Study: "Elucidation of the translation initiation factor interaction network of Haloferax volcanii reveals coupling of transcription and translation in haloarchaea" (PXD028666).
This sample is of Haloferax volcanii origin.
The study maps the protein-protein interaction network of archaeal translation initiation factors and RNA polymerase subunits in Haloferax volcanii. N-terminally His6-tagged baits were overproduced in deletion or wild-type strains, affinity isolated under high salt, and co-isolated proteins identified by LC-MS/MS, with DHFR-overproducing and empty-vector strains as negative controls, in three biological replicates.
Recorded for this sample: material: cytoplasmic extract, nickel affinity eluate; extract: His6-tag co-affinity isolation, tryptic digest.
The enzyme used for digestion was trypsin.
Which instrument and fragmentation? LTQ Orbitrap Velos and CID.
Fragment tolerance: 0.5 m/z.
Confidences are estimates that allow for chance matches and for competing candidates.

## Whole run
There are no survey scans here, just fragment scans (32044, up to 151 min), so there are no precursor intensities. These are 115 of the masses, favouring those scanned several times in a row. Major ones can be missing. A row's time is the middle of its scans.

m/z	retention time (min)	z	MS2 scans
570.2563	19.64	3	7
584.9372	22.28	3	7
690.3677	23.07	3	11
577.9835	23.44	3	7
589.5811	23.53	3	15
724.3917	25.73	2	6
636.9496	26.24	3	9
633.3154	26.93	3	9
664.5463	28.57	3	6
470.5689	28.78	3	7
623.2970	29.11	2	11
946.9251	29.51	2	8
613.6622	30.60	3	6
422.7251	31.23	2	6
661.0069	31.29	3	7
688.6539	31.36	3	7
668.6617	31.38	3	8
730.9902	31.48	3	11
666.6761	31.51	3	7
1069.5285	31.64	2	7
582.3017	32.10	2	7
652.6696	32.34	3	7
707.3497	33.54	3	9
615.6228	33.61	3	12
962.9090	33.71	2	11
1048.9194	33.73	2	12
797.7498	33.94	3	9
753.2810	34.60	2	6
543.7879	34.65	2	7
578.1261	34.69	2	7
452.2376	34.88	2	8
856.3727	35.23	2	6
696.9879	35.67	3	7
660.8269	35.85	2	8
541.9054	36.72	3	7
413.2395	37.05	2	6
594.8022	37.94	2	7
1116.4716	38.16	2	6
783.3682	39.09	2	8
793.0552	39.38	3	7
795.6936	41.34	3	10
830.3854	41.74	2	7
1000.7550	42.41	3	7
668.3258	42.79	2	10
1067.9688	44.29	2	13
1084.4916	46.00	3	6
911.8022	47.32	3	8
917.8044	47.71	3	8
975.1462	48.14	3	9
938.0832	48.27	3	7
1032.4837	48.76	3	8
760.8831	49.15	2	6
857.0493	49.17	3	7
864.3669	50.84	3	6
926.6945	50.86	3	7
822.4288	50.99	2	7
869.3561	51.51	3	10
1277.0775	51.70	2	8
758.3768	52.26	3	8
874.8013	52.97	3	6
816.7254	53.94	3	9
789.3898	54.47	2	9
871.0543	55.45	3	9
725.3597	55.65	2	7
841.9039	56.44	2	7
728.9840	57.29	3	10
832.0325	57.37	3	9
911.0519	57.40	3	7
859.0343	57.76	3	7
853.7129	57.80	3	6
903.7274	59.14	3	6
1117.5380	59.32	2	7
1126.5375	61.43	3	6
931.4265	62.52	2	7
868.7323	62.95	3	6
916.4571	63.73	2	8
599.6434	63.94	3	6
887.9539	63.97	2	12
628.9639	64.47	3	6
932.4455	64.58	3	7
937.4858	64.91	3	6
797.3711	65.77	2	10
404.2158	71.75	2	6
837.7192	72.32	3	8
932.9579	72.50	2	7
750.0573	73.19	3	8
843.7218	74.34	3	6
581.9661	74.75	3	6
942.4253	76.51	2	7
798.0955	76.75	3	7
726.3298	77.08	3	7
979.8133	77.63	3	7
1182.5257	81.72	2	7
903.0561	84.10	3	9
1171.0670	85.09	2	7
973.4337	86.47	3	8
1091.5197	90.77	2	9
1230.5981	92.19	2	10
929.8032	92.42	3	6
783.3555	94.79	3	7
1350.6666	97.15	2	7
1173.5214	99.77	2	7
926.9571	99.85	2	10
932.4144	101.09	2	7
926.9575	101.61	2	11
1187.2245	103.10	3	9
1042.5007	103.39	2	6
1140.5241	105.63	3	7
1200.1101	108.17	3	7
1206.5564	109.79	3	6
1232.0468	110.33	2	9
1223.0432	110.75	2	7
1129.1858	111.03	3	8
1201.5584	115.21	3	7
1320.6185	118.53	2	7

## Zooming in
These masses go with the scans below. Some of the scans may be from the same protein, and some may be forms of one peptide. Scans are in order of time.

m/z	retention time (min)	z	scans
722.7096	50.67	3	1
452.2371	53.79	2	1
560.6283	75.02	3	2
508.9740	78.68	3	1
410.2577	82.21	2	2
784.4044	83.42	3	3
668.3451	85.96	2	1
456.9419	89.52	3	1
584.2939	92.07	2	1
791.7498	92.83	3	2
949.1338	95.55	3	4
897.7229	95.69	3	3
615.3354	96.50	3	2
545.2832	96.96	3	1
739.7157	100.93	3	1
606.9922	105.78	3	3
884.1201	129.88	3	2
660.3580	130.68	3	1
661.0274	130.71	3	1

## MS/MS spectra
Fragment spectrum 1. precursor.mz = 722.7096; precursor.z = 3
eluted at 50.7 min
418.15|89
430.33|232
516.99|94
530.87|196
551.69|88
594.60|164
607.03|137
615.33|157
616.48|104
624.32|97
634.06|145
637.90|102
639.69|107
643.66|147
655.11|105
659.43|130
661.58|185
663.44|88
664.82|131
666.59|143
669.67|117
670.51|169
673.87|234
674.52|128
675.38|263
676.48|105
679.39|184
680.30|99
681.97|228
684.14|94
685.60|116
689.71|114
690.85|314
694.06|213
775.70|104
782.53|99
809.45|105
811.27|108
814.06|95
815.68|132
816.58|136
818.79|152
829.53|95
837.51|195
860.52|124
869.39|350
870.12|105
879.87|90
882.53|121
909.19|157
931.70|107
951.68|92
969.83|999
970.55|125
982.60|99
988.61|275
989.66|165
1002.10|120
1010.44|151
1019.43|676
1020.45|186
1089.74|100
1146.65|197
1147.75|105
Ions assigned: 969.83: y20^2 | 1019.43: b10 or y21^2 | 869.39: y18^2 | 988.61: y10 | 675.38: b14^2 | 430.33: y4 | 1146.65: y12 | 989.66: y10 isotope | 666.59: y14^2 or b14-18^2 | 816.58: y8 | 970.55: y10-18 | 811.27: b17^2 | 931.70: y9 | 1147.75: y12 isotope | 775.70: b16^2 | 637.90: y13^2 | 1089.74: y11 | 782.53: y16^2
Peptide call: KVAESSMTGKGTGDVTADVLAK isolated at M+1
Posterior probability: 99%
Other candidates: none
Source protein: Thermosome subunit 3 (cct3, Q9HHA2)

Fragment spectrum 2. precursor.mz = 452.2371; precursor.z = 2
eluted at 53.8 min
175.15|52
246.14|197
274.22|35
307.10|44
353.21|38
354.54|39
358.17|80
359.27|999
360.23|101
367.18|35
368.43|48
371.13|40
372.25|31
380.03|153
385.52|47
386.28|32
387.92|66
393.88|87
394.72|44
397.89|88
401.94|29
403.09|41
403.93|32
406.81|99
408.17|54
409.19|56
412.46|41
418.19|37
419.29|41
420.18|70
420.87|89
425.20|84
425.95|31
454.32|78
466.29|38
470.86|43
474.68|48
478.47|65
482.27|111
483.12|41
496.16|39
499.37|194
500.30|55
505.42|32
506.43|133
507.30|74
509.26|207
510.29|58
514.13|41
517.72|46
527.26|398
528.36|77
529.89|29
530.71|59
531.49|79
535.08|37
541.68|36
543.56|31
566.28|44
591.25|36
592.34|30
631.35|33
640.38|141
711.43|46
Ions assigned: -
Peptide call: unidentified

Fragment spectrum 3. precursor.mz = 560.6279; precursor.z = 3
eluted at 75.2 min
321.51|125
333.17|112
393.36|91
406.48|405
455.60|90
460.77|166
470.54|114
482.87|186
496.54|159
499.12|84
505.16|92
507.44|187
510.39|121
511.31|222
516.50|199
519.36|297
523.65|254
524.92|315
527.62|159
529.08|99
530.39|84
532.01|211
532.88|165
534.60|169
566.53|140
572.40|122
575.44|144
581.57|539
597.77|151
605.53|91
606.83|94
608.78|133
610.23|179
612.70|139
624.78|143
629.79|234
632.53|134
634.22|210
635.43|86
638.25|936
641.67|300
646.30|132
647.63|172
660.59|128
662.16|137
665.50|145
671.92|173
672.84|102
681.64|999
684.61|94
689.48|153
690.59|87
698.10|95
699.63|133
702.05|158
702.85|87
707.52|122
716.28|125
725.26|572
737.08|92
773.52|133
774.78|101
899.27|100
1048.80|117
Ions assigned: 681.64: b13^2 | 638.25: b12^2 | 725.26: b14^2 | 581.57: b11^2 | 406.48: y4 | 524.92: b10^2 | 519.36: y5 | 460.77: b8^2 | 496.54: b9^2 | 689.48: y7 | 632.53: y6 | 690.59: y7 isotope | 530.39: y11^2
Peptide call: ARYETEGLAGIISSGR
Posterior probability: 99%
Other candidates: none
Source protein: Thermosome subunit 3 (cct3, Q9HHA2)

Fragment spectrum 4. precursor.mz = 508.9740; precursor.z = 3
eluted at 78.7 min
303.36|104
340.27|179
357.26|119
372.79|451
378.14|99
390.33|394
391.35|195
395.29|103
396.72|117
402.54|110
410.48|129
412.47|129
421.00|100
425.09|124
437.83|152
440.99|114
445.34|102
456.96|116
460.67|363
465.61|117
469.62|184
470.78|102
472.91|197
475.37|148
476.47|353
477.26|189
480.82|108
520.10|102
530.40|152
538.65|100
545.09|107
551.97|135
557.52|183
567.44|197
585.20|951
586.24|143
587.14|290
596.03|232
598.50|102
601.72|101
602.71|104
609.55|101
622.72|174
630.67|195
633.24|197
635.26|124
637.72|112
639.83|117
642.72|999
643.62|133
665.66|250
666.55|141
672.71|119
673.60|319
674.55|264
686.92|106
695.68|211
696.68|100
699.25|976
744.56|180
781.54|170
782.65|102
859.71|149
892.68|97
Ions assigned: 642.72: y12^2 | 699.25: y13^2 | 585.20: y11^2 | 372.79: y7^2 | 390.33: y3 | 673.60: y6 | 567.44: b5 | 744.56: y7 | 340.27: b3-17 | 781.54: b7 | 357.26: b3 | 303.36: y2 | 598.50: y5-18 | 782.65: b7 isotope
Peptide call: KLDPLVDAGLLSKR
Posterior probability: 99%
Other candidates: none
Source protein: Helix-turn-helix domain-containing protein (FQA18_10675, A0A558GA96)

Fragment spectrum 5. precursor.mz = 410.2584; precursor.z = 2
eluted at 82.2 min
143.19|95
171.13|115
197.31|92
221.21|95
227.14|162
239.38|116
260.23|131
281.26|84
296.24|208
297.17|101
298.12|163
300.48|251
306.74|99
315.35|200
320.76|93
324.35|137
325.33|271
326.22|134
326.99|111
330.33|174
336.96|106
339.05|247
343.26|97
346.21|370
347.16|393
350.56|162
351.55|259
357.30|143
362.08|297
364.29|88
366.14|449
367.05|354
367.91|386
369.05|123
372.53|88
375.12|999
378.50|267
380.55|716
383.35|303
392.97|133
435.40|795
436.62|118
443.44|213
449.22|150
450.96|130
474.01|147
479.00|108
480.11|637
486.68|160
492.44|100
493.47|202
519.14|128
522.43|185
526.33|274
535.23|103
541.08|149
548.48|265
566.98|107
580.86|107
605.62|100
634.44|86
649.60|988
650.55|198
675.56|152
Ions assigned: 375.12: y6^2 | 649.60: y5 | 435.40: y3 | 548.48: y4 | 650.55: y5 isotope | 171.13: b2 | 143.19: a2
Peptide call: AVTLFLR
Posterior probability: 40%
Other candidates: none
Source protein: Thermosome subunit 3 (cct3, Q9HHA2), if the peptide is right

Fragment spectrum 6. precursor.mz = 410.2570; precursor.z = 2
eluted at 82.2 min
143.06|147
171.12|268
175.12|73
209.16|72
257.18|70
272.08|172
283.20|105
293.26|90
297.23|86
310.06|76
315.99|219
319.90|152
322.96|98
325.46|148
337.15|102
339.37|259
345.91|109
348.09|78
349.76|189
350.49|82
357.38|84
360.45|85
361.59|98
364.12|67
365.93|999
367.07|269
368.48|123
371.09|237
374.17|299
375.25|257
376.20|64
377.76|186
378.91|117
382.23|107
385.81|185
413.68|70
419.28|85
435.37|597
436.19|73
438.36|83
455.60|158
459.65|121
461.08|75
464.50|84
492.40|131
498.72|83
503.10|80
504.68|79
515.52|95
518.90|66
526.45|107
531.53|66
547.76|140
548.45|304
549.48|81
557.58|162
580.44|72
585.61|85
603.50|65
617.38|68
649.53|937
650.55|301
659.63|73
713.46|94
Ions assigned: 365.93: y6-18^2 | 649.53: y5 | 435.37: y3 | 548.45: y4 | 650.55: y5 isotope | 171.12: b2 | 272.08: b3 | 325.46: y5^2 | 143.06: a2 | 549.48: y4 isotope | 436.19: y3 isotope | 175.12: y1 | 531.53: y4-17
Peptide call: AVTLFLR
Posterior probability: 45%
Other candidates: none
Source protein: Thermosome subunit 3 (cct3, Q9HHA2), if the peptide is right

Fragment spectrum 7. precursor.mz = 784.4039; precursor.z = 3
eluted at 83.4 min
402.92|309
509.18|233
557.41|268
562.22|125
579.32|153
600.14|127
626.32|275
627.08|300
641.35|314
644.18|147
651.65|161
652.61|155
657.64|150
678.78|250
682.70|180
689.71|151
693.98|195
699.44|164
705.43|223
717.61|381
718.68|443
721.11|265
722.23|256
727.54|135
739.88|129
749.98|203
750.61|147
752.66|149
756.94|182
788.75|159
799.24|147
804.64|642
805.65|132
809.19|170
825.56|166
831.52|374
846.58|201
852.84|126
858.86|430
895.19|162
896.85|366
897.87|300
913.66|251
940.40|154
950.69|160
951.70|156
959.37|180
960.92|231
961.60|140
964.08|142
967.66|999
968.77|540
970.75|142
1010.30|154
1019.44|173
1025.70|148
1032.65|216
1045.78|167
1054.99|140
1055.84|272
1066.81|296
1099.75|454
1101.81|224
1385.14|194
Ions assigned: 967.66: y8 | 804.64: y7 | 968.77: y8 isotope | 1099.75: b11 | 717.61: y6 | 402.92: y7^2 | 627.08: y10^2 | 1066.81: y9 | 913.66: b9 | 1019.44: y17^2 | 809.19: b15-18^2 | 1045.78: b19^2 or y18-18^2 | 1010.30: y17-18^2 | 1054.99: y18^2 | 805.65: y7 isotope
Peptide call: TAAAVRDLDSVWVYSPTKESR
Posterior probability: 90%
Other candidates: none
Source protein: Ornithine cyclodeaminase family protein (JK351_16200, A0A8T5D2G9)

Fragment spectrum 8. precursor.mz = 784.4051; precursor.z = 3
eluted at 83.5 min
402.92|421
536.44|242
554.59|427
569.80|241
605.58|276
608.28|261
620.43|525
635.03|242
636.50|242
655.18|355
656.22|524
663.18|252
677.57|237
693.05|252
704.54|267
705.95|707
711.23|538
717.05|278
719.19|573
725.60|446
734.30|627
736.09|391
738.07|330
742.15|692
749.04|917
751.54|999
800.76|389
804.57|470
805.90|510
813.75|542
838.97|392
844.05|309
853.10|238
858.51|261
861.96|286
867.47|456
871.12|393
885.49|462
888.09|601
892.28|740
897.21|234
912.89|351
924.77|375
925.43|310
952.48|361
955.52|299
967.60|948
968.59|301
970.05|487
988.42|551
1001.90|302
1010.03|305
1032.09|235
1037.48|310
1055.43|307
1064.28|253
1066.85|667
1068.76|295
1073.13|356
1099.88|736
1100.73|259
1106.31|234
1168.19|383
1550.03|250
Same precursor as scan 7 and at about the same time. The peaks in common include scan 7's y7, y7^2, y8 and y9.
Ions assigned: 967.60: y8 | 1066.85: y9 | 620.43: y5 | 804.57: y7 | 402.92: y7^2 | 968.59: y8 isotope | 693.05: b13^2
Peptide call: TAAAVRDLDSVWVYSPTKESR
Posterior probability: 90%
Other candidates: none
Source protein: Ornithine cyclodeaminase family protein (JK351_16200, A0A8T5D2G9)

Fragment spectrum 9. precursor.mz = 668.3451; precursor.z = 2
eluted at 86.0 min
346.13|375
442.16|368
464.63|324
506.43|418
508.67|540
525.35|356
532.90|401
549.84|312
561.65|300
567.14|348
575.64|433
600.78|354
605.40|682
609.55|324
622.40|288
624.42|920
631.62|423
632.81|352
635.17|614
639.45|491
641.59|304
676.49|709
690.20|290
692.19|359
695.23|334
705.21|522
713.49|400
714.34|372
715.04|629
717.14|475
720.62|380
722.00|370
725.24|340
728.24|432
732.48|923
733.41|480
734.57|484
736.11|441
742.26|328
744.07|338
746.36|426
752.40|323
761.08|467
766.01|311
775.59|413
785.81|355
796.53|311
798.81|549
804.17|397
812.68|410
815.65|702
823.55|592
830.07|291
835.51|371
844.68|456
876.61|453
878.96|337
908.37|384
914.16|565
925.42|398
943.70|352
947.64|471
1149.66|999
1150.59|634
Ions assigned: 1149.66: y11 | 676.49: y6 | 605.40: y5 | 1150.59: y11 isotope | 947.64: y9 | 876.61: y8 | 506.43: y4 | 775.59: y7 | 943.70: b10
Peptide call: SVSDATVAVLDMK
Posterior probability: 99%
Other candidates: none
Source protein: Thermosome subunit 3 (cct3, Q9HHA2)

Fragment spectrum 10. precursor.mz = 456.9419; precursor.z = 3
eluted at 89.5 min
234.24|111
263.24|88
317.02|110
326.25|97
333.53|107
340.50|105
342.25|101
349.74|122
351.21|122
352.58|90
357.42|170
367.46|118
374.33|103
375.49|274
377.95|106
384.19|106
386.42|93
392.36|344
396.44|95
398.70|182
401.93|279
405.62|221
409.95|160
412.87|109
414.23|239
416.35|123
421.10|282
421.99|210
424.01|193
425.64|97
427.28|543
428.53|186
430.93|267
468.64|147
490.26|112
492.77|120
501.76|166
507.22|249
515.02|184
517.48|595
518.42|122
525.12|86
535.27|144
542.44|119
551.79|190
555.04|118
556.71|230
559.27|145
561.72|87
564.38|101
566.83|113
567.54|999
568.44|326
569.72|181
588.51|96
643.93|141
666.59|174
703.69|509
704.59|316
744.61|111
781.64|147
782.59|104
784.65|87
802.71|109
Against scan 4, this peptide measures about 156.10 Da lighter. Recurring here: scan 4's b3, b5 and b7. Shifted by that mass, divided by the ion's charge: that scan's y3 to 234.24 (y2 here), y6 to 517.48 (y5 here), y7 to 588.51 (y6 here), y11^2 to 507.22 (y10^2 here).
Ions assigned: 567.54: b5 | 517.48: y5 | 703.69: y7 | 568.44: b5 isotope | 401.93: y8^2 | 507.22: y10^2 | 666.59: b6 | 357.42: b3 | 781.64: b7 | 518.42: y5 isotope | 234.24: y2 | 802.71: y8 | 588.51: y6 | 352.58: y7^2
Peptide call: KLDPLVDAGLLSK
Posterior probability: 99%
Other candidates: none
Source protein: Helix-turn-helix domain-containing protein (FQA18_10675, A0A558GA96)

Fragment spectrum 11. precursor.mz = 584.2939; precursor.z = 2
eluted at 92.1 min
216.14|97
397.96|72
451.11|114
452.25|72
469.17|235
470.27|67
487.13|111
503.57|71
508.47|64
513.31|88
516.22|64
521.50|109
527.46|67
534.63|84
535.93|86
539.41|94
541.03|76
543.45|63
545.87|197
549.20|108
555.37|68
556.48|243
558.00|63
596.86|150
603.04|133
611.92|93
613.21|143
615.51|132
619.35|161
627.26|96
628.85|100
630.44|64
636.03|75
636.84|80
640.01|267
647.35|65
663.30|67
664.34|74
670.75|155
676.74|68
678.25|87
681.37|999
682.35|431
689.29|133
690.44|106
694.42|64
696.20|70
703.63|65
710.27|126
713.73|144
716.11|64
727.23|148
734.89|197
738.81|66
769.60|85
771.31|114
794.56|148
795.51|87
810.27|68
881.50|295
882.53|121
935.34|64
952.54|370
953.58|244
Ions assigned: 681.37: y5 | 682.35: y5 isotope | 952.54: y8 | 881.50: y7 | 953.58: y8 isotope | 794.56: y6 | 882.53: y7 isotope | 216.14: b2 | 795.51: y6 isotope | 541.03: y9^2 | 664.34: y5-17 | 397.96: y6^2 | 663.30: y5-18
Peptide call: SQASLPFDFR
Posterior probability: 99%
Other candidates: none
Source protein: Helix-turn-helix domain-containing protein (FQA18_10675, A0A558GA96)

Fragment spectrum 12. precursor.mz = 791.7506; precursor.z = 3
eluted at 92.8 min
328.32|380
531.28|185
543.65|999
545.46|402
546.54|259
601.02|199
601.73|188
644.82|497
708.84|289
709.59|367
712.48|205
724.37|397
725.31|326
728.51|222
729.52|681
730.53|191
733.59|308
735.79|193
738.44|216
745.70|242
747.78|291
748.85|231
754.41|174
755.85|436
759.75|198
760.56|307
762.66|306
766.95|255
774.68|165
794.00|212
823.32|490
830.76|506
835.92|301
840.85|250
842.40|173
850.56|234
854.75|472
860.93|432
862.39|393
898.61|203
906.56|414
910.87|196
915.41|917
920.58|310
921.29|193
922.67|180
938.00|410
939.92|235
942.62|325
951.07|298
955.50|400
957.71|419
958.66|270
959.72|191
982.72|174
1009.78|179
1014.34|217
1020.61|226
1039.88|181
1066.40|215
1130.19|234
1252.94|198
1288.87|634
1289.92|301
Ions assigned: 915.41: b17^2 or y8 | 729.52: b7 | 1288.87: b12 | 644.82: b12^2 or y12^2 | 823.32: y15^2 | 957.71: b9 | 545.46: y5 | 1289.92: b12 isotope | 708.84: y13^2 | 958.66: b9 isotope | 712.48: b7-17 | 898.61: y8-17 | 601.02: y11^2 | 759.75: y7 | 730.53: b7 isotope | 842.40: b8
Peptide call: RLGSLSDLDESDLGRVDAVSIR
Posterior probability: 90%
Other candidates: none
Source protein: Thermosome subunit 3 (cct3, Q9HHA2)

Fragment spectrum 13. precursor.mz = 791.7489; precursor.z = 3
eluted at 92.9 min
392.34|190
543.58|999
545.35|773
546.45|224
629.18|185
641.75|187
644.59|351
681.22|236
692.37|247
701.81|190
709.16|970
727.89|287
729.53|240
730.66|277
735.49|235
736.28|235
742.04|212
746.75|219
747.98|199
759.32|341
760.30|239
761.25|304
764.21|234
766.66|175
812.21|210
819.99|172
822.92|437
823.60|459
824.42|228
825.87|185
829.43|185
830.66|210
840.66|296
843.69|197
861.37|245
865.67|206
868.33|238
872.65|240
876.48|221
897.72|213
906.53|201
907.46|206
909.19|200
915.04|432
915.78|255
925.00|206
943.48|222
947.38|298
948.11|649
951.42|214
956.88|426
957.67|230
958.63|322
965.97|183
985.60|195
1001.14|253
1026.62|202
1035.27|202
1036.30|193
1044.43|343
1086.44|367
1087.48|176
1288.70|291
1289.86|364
Same precursor as scan 12 and at about the same time. Shared peaks include that scan's b12, y5, y7, y13^2 and y15^2.
Ions assigned: 543.58: y10^2 or b10^2 | 709.16: y13^2 | 545.35: y5 | 822.92: y15^2 | 915.04: b17^2 | 1086.44: b10 | 644.59: y12^2 or b12^2 | 759.32: y7 | 1288.70: b12 | 692.37: b13-18^2 | 729.53: b7 or b14^2 | 546.45: y5 isotope | 1087.48: b10 isotope | 766.66: y14^2
Peptide call: RLGSLSDLDESDLGRVDAVSIR
Posterior probability: 90%
Other candidates: none
Source protein: Thermosome subunit 3 (cct3, Q9HHA2)

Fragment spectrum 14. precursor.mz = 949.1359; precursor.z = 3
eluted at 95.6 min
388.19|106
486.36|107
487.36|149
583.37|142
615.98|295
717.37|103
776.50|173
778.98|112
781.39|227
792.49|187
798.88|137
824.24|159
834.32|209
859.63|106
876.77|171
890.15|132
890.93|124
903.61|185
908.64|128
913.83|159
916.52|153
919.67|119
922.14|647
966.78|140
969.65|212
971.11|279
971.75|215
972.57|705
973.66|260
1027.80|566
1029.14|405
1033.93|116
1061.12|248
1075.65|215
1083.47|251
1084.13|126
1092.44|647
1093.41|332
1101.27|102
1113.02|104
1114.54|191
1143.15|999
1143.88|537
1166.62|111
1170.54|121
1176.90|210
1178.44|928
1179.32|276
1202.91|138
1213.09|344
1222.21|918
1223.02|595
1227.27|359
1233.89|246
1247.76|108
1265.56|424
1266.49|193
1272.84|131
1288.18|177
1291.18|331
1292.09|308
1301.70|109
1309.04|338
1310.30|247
Ions assigned: 1178.44: y21^2 | 972.57: y8 | 1092.44: y19^2 or b22^2 | 1027.80: y18^2 | 1265.56: y23^2 | 1309.04: y24^2 | 971.11: y17^2 | 973.66: y8 isotope | 792.49: b9 | 776.50: y6 | 778.98: y13^2
Peptide call: TGASSSATELVEGVVLDKEPVNENM[+15.9949]PR
Posterior probability: 90%
Other candidates: none
Source protein: Thermosome subunit 3 (cct3, Q9HHA2)

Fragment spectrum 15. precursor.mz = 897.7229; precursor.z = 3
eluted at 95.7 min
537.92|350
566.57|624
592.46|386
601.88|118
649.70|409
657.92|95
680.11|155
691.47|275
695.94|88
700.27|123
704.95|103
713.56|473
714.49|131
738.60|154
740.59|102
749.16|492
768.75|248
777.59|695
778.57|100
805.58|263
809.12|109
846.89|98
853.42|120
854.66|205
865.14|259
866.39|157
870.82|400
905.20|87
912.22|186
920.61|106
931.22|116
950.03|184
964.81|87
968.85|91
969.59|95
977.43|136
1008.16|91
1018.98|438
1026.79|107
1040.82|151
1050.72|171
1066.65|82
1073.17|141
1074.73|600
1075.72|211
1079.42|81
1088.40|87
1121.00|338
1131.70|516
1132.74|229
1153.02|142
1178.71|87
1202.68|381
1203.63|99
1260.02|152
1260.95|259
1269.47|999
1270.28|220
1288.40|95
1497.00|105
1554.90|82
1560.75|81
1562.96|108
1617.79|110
Ions assigned: -
Peptide call: unidentified

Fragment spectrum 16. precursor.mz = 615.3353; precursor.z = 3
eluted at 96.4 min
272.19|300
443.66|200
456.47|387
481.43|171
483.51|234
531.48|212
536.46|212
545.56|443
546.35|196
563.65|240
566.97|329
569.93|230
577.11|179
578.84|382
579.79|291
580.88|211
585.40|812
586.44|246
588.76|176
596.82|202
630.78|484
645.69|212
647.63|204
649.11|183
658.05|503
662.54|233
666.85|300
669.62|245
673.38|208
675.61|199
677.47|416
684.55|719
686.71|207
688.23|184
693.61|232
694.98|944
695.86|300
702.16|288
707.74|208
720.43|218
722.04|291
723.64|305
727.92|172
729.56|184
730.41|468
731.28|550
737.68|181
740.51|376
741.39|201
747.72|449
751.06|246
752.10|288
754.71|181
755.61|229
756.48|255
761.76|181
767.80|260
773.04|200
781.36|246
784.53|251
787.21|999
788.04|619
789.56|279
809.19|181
Ions assigned: 787.21: b15^2 | 694.98: b13^2 | 585.40: y5 | 684.55: y6 | 630.78: b12^2 | 730.41: b14^2 | 545.56: b10^2 | 456.47: y4 | 740.51: b7 | 272.19: y2 | 586.44: y5 isotope | 755.61: y7 | 741.39: b7 isotope
Peptide call: KQLAVEAYADAVEALPR
Posterior probability: 99%
Other candidates: none
Source protein: Thermosome subunit 3 (cct3, Q9HHA2)

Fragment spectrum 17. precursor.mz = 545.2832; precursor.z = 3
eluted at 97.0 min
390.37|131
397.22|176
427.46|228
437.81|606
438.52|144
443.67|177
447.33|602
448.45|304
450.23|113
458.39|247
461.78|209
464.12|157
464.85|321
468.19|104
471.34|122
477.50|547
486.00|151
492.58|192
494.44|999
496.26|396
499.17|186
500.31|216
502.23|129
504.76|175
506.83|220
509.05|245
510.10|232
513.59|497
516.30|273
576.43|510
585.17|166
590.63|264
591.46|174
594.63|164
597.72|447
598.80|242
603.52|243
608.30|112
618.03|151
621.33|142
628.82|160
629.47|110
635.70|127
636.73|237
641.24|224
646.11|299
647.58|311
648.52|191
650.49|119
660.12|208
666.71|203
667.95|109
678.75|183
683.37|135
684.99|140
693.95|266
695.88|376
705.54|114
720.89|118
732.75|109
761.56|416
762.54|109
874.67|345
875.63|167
Ions assigned: 494.44: b8^2 | 447.33: y4 | 576.43: y5 | 761.56: b6 | 874.67: b7 | 647.58: y6 | 875.63: b7 isotope | 594.63: b10^2 | 390.37: y3 | 762.54: b6 isotope
Peptide call: MQQPLYILAEGTNR
Posterior probability: 99%
Other candidates: none
Source protein: Thermosome subunit 3 (cct3, Q9HHA2)

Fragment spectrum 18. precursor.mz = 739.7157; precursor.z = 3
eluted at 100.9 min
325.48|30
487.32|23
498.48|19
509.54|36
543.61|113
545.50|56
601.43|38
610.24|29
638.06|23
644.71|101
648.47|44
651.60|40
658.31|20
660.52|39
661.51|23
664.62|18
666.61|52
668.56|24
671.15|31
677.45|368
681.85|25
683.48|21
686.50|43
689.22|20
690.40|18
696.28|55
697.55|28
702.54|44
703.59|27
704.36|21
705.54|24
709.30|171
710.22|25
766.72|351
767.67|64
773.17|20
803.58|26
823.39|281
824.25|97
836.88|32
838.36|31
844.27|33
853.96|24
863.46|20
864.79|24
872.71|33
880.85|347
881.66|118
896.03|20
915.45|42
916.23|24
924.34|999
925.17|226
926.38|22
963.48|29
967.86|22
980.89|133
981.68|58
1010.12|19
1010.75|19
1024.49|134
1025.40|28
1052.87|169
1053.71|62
Relative to scan 13, this peptide measures about 156.10 Da lighter. Shared peaks include that scan's y5, y13^2, y14^2 and y15^2.
Ions assigned: 924.34: y17^2 | 766.72: y14^2 | 880.85: y16^2 | 823.39: y15^2 | 709.30: y13^2 | 1052.87: y20^2 | 1024.49: y19^2 | 980.89: y18^2 | 543.61: y10^2 | 644.71: y12^2 | 545.50: y5 | 686.50: b7 | 660.52: y6 | 668.56: b7-18
Peptide call: LGSLSDLDESDLGRVDAVSIR
Posterior probability: 99%
Other candidates: none
Source protein: Thermosome subunit 3 (cct3, Q9HHA2)

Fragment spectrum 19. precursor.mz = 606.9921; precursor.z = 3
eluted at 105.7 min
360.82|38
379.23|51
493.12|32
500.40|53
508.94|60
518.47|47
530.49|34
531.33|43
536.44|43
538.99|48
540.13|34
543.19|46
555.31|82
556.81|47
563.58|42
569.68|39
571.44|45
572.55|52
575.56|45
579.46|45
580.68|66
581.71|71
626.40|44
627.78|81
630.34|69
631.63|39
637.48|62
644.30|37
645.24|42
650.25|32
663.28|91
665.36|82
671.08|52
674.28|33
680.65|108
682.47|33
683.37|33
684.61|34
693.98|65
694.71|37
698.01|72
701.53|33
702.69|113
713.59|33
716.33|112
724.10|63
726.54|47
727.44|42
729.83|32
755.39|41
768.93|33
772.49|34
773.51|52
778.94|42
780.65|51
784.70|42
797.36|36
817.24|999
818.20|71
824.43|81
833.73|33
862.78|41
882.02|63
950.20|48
Ions assigned: 817.24: y15^2 | 716.33: b14^2 or y13^2 | 680.65: y12^2
Peptide call: SVSDATVAVLDMKLDVR
Posterior probability: 90%
Other candidates: none
Source protein: Thermosome subunit 3 (cct3, Q9HHA2)

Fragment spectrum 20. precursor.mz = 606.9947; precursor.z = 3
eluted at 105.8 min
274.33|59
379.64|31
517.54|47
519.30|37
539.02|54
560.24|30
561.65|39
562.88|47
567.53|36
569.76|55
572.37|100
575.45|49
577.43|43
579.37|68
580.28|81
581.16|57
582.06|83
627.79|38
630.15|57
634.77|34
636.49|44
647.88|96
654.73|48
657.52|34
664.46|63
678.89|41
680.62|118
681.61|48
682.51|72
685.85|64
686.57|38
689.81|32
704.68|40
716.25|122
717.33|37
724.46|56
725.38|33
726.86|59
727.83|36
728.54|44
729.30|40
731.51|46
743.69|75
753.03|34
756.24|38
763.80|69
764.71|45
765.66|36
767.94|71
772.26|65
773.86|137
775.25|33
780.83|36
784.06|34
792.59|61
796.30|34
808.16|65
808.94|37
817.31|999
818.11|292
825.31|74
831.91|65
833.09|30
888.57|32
Ions assigned: 817.31: y15^2 | 773.86: y14^2 or b15^2 | 716.25: y13^2 or b14^2 | 680.62: y12^2 | 580.28: y10^2 | 731.51: b8
Peptide call: SVSDATVAVLDMKLDVR
Posterior probability: 95%
Other candidates: none
Source protein: Thermosome subunit 3 (cct3, Q9HHA2)

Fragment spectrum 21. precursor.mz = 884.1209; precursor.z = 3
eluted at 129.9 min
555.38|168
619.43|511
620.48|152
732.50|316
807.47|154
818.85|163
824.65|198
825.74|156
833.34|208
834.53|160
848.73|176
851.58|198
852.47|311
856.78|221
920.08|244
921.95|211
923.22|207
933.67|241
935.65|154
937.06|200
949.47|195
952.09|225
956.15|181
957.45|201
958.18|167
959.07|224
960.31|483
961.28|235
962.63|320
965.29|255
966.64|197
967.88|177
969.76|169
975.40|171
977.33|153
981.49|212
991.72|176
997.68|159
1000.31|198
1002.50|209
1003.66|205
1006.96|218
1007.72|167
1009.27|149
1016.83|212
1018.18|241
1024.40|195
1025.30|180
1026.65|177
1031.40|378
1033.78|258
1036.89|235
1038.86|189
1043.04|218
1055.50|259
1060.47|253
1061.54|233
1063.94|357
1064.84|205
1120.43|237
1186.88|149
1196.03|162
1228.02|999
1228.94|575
Ions assigned: -
Peptide call: no peptide assigned

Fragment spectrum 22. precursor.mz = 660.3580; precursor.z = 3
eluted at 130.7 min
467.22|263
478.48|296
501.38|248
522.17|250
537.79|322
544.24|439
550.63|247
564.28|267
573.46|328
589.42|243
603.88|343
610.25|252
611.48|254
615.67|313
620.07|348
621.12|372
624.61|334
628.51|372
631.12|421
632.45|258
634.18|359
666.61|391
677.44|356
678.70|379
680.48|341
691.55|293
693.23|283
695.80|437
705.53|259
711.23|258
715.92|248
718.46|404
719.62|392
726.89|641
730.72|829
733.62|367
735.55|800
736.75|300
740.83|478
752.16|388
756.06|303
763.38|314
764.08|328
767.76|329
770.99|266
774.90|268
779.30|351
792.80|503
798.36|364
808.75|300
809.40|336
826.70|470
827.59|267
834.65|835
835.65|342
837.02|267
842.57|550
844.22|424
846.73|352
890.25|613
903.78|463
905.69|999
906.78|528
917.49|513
Ions assigned: 905.69: y9 | 834.65: y8 | 890.25: y17^2 | 906.78: y9 isotope | 631.12: b12^2 | 666.61: b13^2 | 835.65: y8 isotope | 573.46: b11^2 or y5-18 | 478.48: y4
Peptide call: SIDDRVAGFLADAGILAFK
Posterior probability: 60%
Other candidates: none
Source protein: Thermosome subunit 3 (cct3, Q9HHA2), if the peptide is right

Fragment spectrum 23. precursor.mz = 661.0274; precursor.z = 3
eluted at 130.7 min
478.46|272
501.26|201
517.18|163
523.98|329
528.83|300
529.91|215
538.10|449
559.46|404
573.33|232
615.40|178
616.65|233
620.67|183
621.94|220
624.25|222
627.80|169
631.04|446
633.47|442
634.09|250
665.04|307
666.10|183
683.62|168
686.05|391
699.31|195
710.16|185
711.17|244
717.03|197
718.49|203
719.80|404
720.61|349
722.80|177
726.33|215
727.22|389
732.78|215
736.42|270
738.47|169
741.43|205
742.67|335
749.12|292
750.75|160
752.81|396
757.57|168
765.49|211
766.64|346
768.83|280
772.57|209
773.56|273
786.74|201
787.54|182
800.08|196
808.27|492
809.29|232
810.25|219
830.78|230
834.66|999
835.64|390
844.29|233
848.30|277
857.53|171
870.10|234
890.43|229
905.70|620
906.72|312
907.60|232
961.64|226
Ions assigned: 834.66: y8 | 905.70: y9 | 808.27: b16^2 | 538.10: b10^2 | 631.04: b12^2 | 835.64: y8 isotope | 906.72: y9 isotope | 478.46: y4 | 890.43: y17^2 | 961.64: b9 | 757.57: b7
Peptide call: SIDDRVAGFLADAGILAFK isolated at M+2
Posterior probability: 98%
Other candidates: none
Source protein: Thermosome subunit 3 (cct3, Q9HHA2)

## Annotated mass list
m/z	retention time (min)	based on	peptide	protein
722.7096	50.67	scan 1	KVAESSMTGKGTGDVTADVLAK isolated at M+1	cct3
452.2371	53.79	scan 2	unknown	-
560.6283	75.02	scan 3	ARYETEGLAGIISSGR	cct3
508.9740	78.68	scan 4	KLDPLVDAGLLSKR	Helix-turn-helix domain-containing protein (A0A558GA96)
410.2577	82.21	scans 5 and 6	AVTLFLR (only a guess)	cct3, if the peptide is right
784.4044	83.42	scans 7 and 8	TAAAVRDLDSVWVYSPTKESR	Ornithine cyclodeaminase family protein (A0A8T5D2G9)
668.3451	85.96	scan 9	SVSDATVAVLDMK	cct3
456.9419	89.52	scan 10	KLDPLVDAGLLSK	Helix-turn-helix domain-containing protein (A0A558GA96)
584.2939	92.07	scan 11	SQASLPFDFR	Helix-turn-helix domain-containing protein (A0A558GA96)
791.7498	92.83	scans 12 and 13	RLGSLSDLDESDLGRVDAVSIR	cct3
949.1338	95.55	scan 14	TGASSSATELVEGVVLDKEPVNENM[+15.9949]PR	cct3
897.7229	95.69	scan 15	unknown	-
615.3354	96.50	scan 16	KQLAVEAYADAVEALPR	cct3
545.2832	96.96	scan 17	MQQPLYILAEGTNR	cct3
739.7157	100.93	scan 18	LGSLSDLDESDLGRVDAVSIR	cct3
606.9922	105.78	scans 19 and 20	SVSDATVAVLDMKLDVR	cct3
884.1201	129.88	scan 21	unknown	-
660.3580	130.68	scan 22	SIDDRVAGFLADAGILAFK (uncertain)	cct3, if the peptide is right
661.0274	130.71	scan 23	SIDDRVAGFLADAGILAFK isolated at M+2	cct3

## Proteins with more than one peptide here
- Scans 1, 3, 9, 12, 13, 14, 16, 17, 18, 19, 20 and 23: 10 peptides of Thermosome subunit 3 (cct3, Q9HHA2). These scans cover residues 5-18, 155-176, 204-247, 294-312, 330-351, 431-447 and 466-481 of its 524 residues. Scans 5, 6 and 22 may belong here too.
- Scans 4, 10 and 11: 3 peptides of Helix-turn-helix domain-containing protein (FQA18_10675, A0A558GA96). These scans cover residues 2-11 and 71-84 of its 130 residues.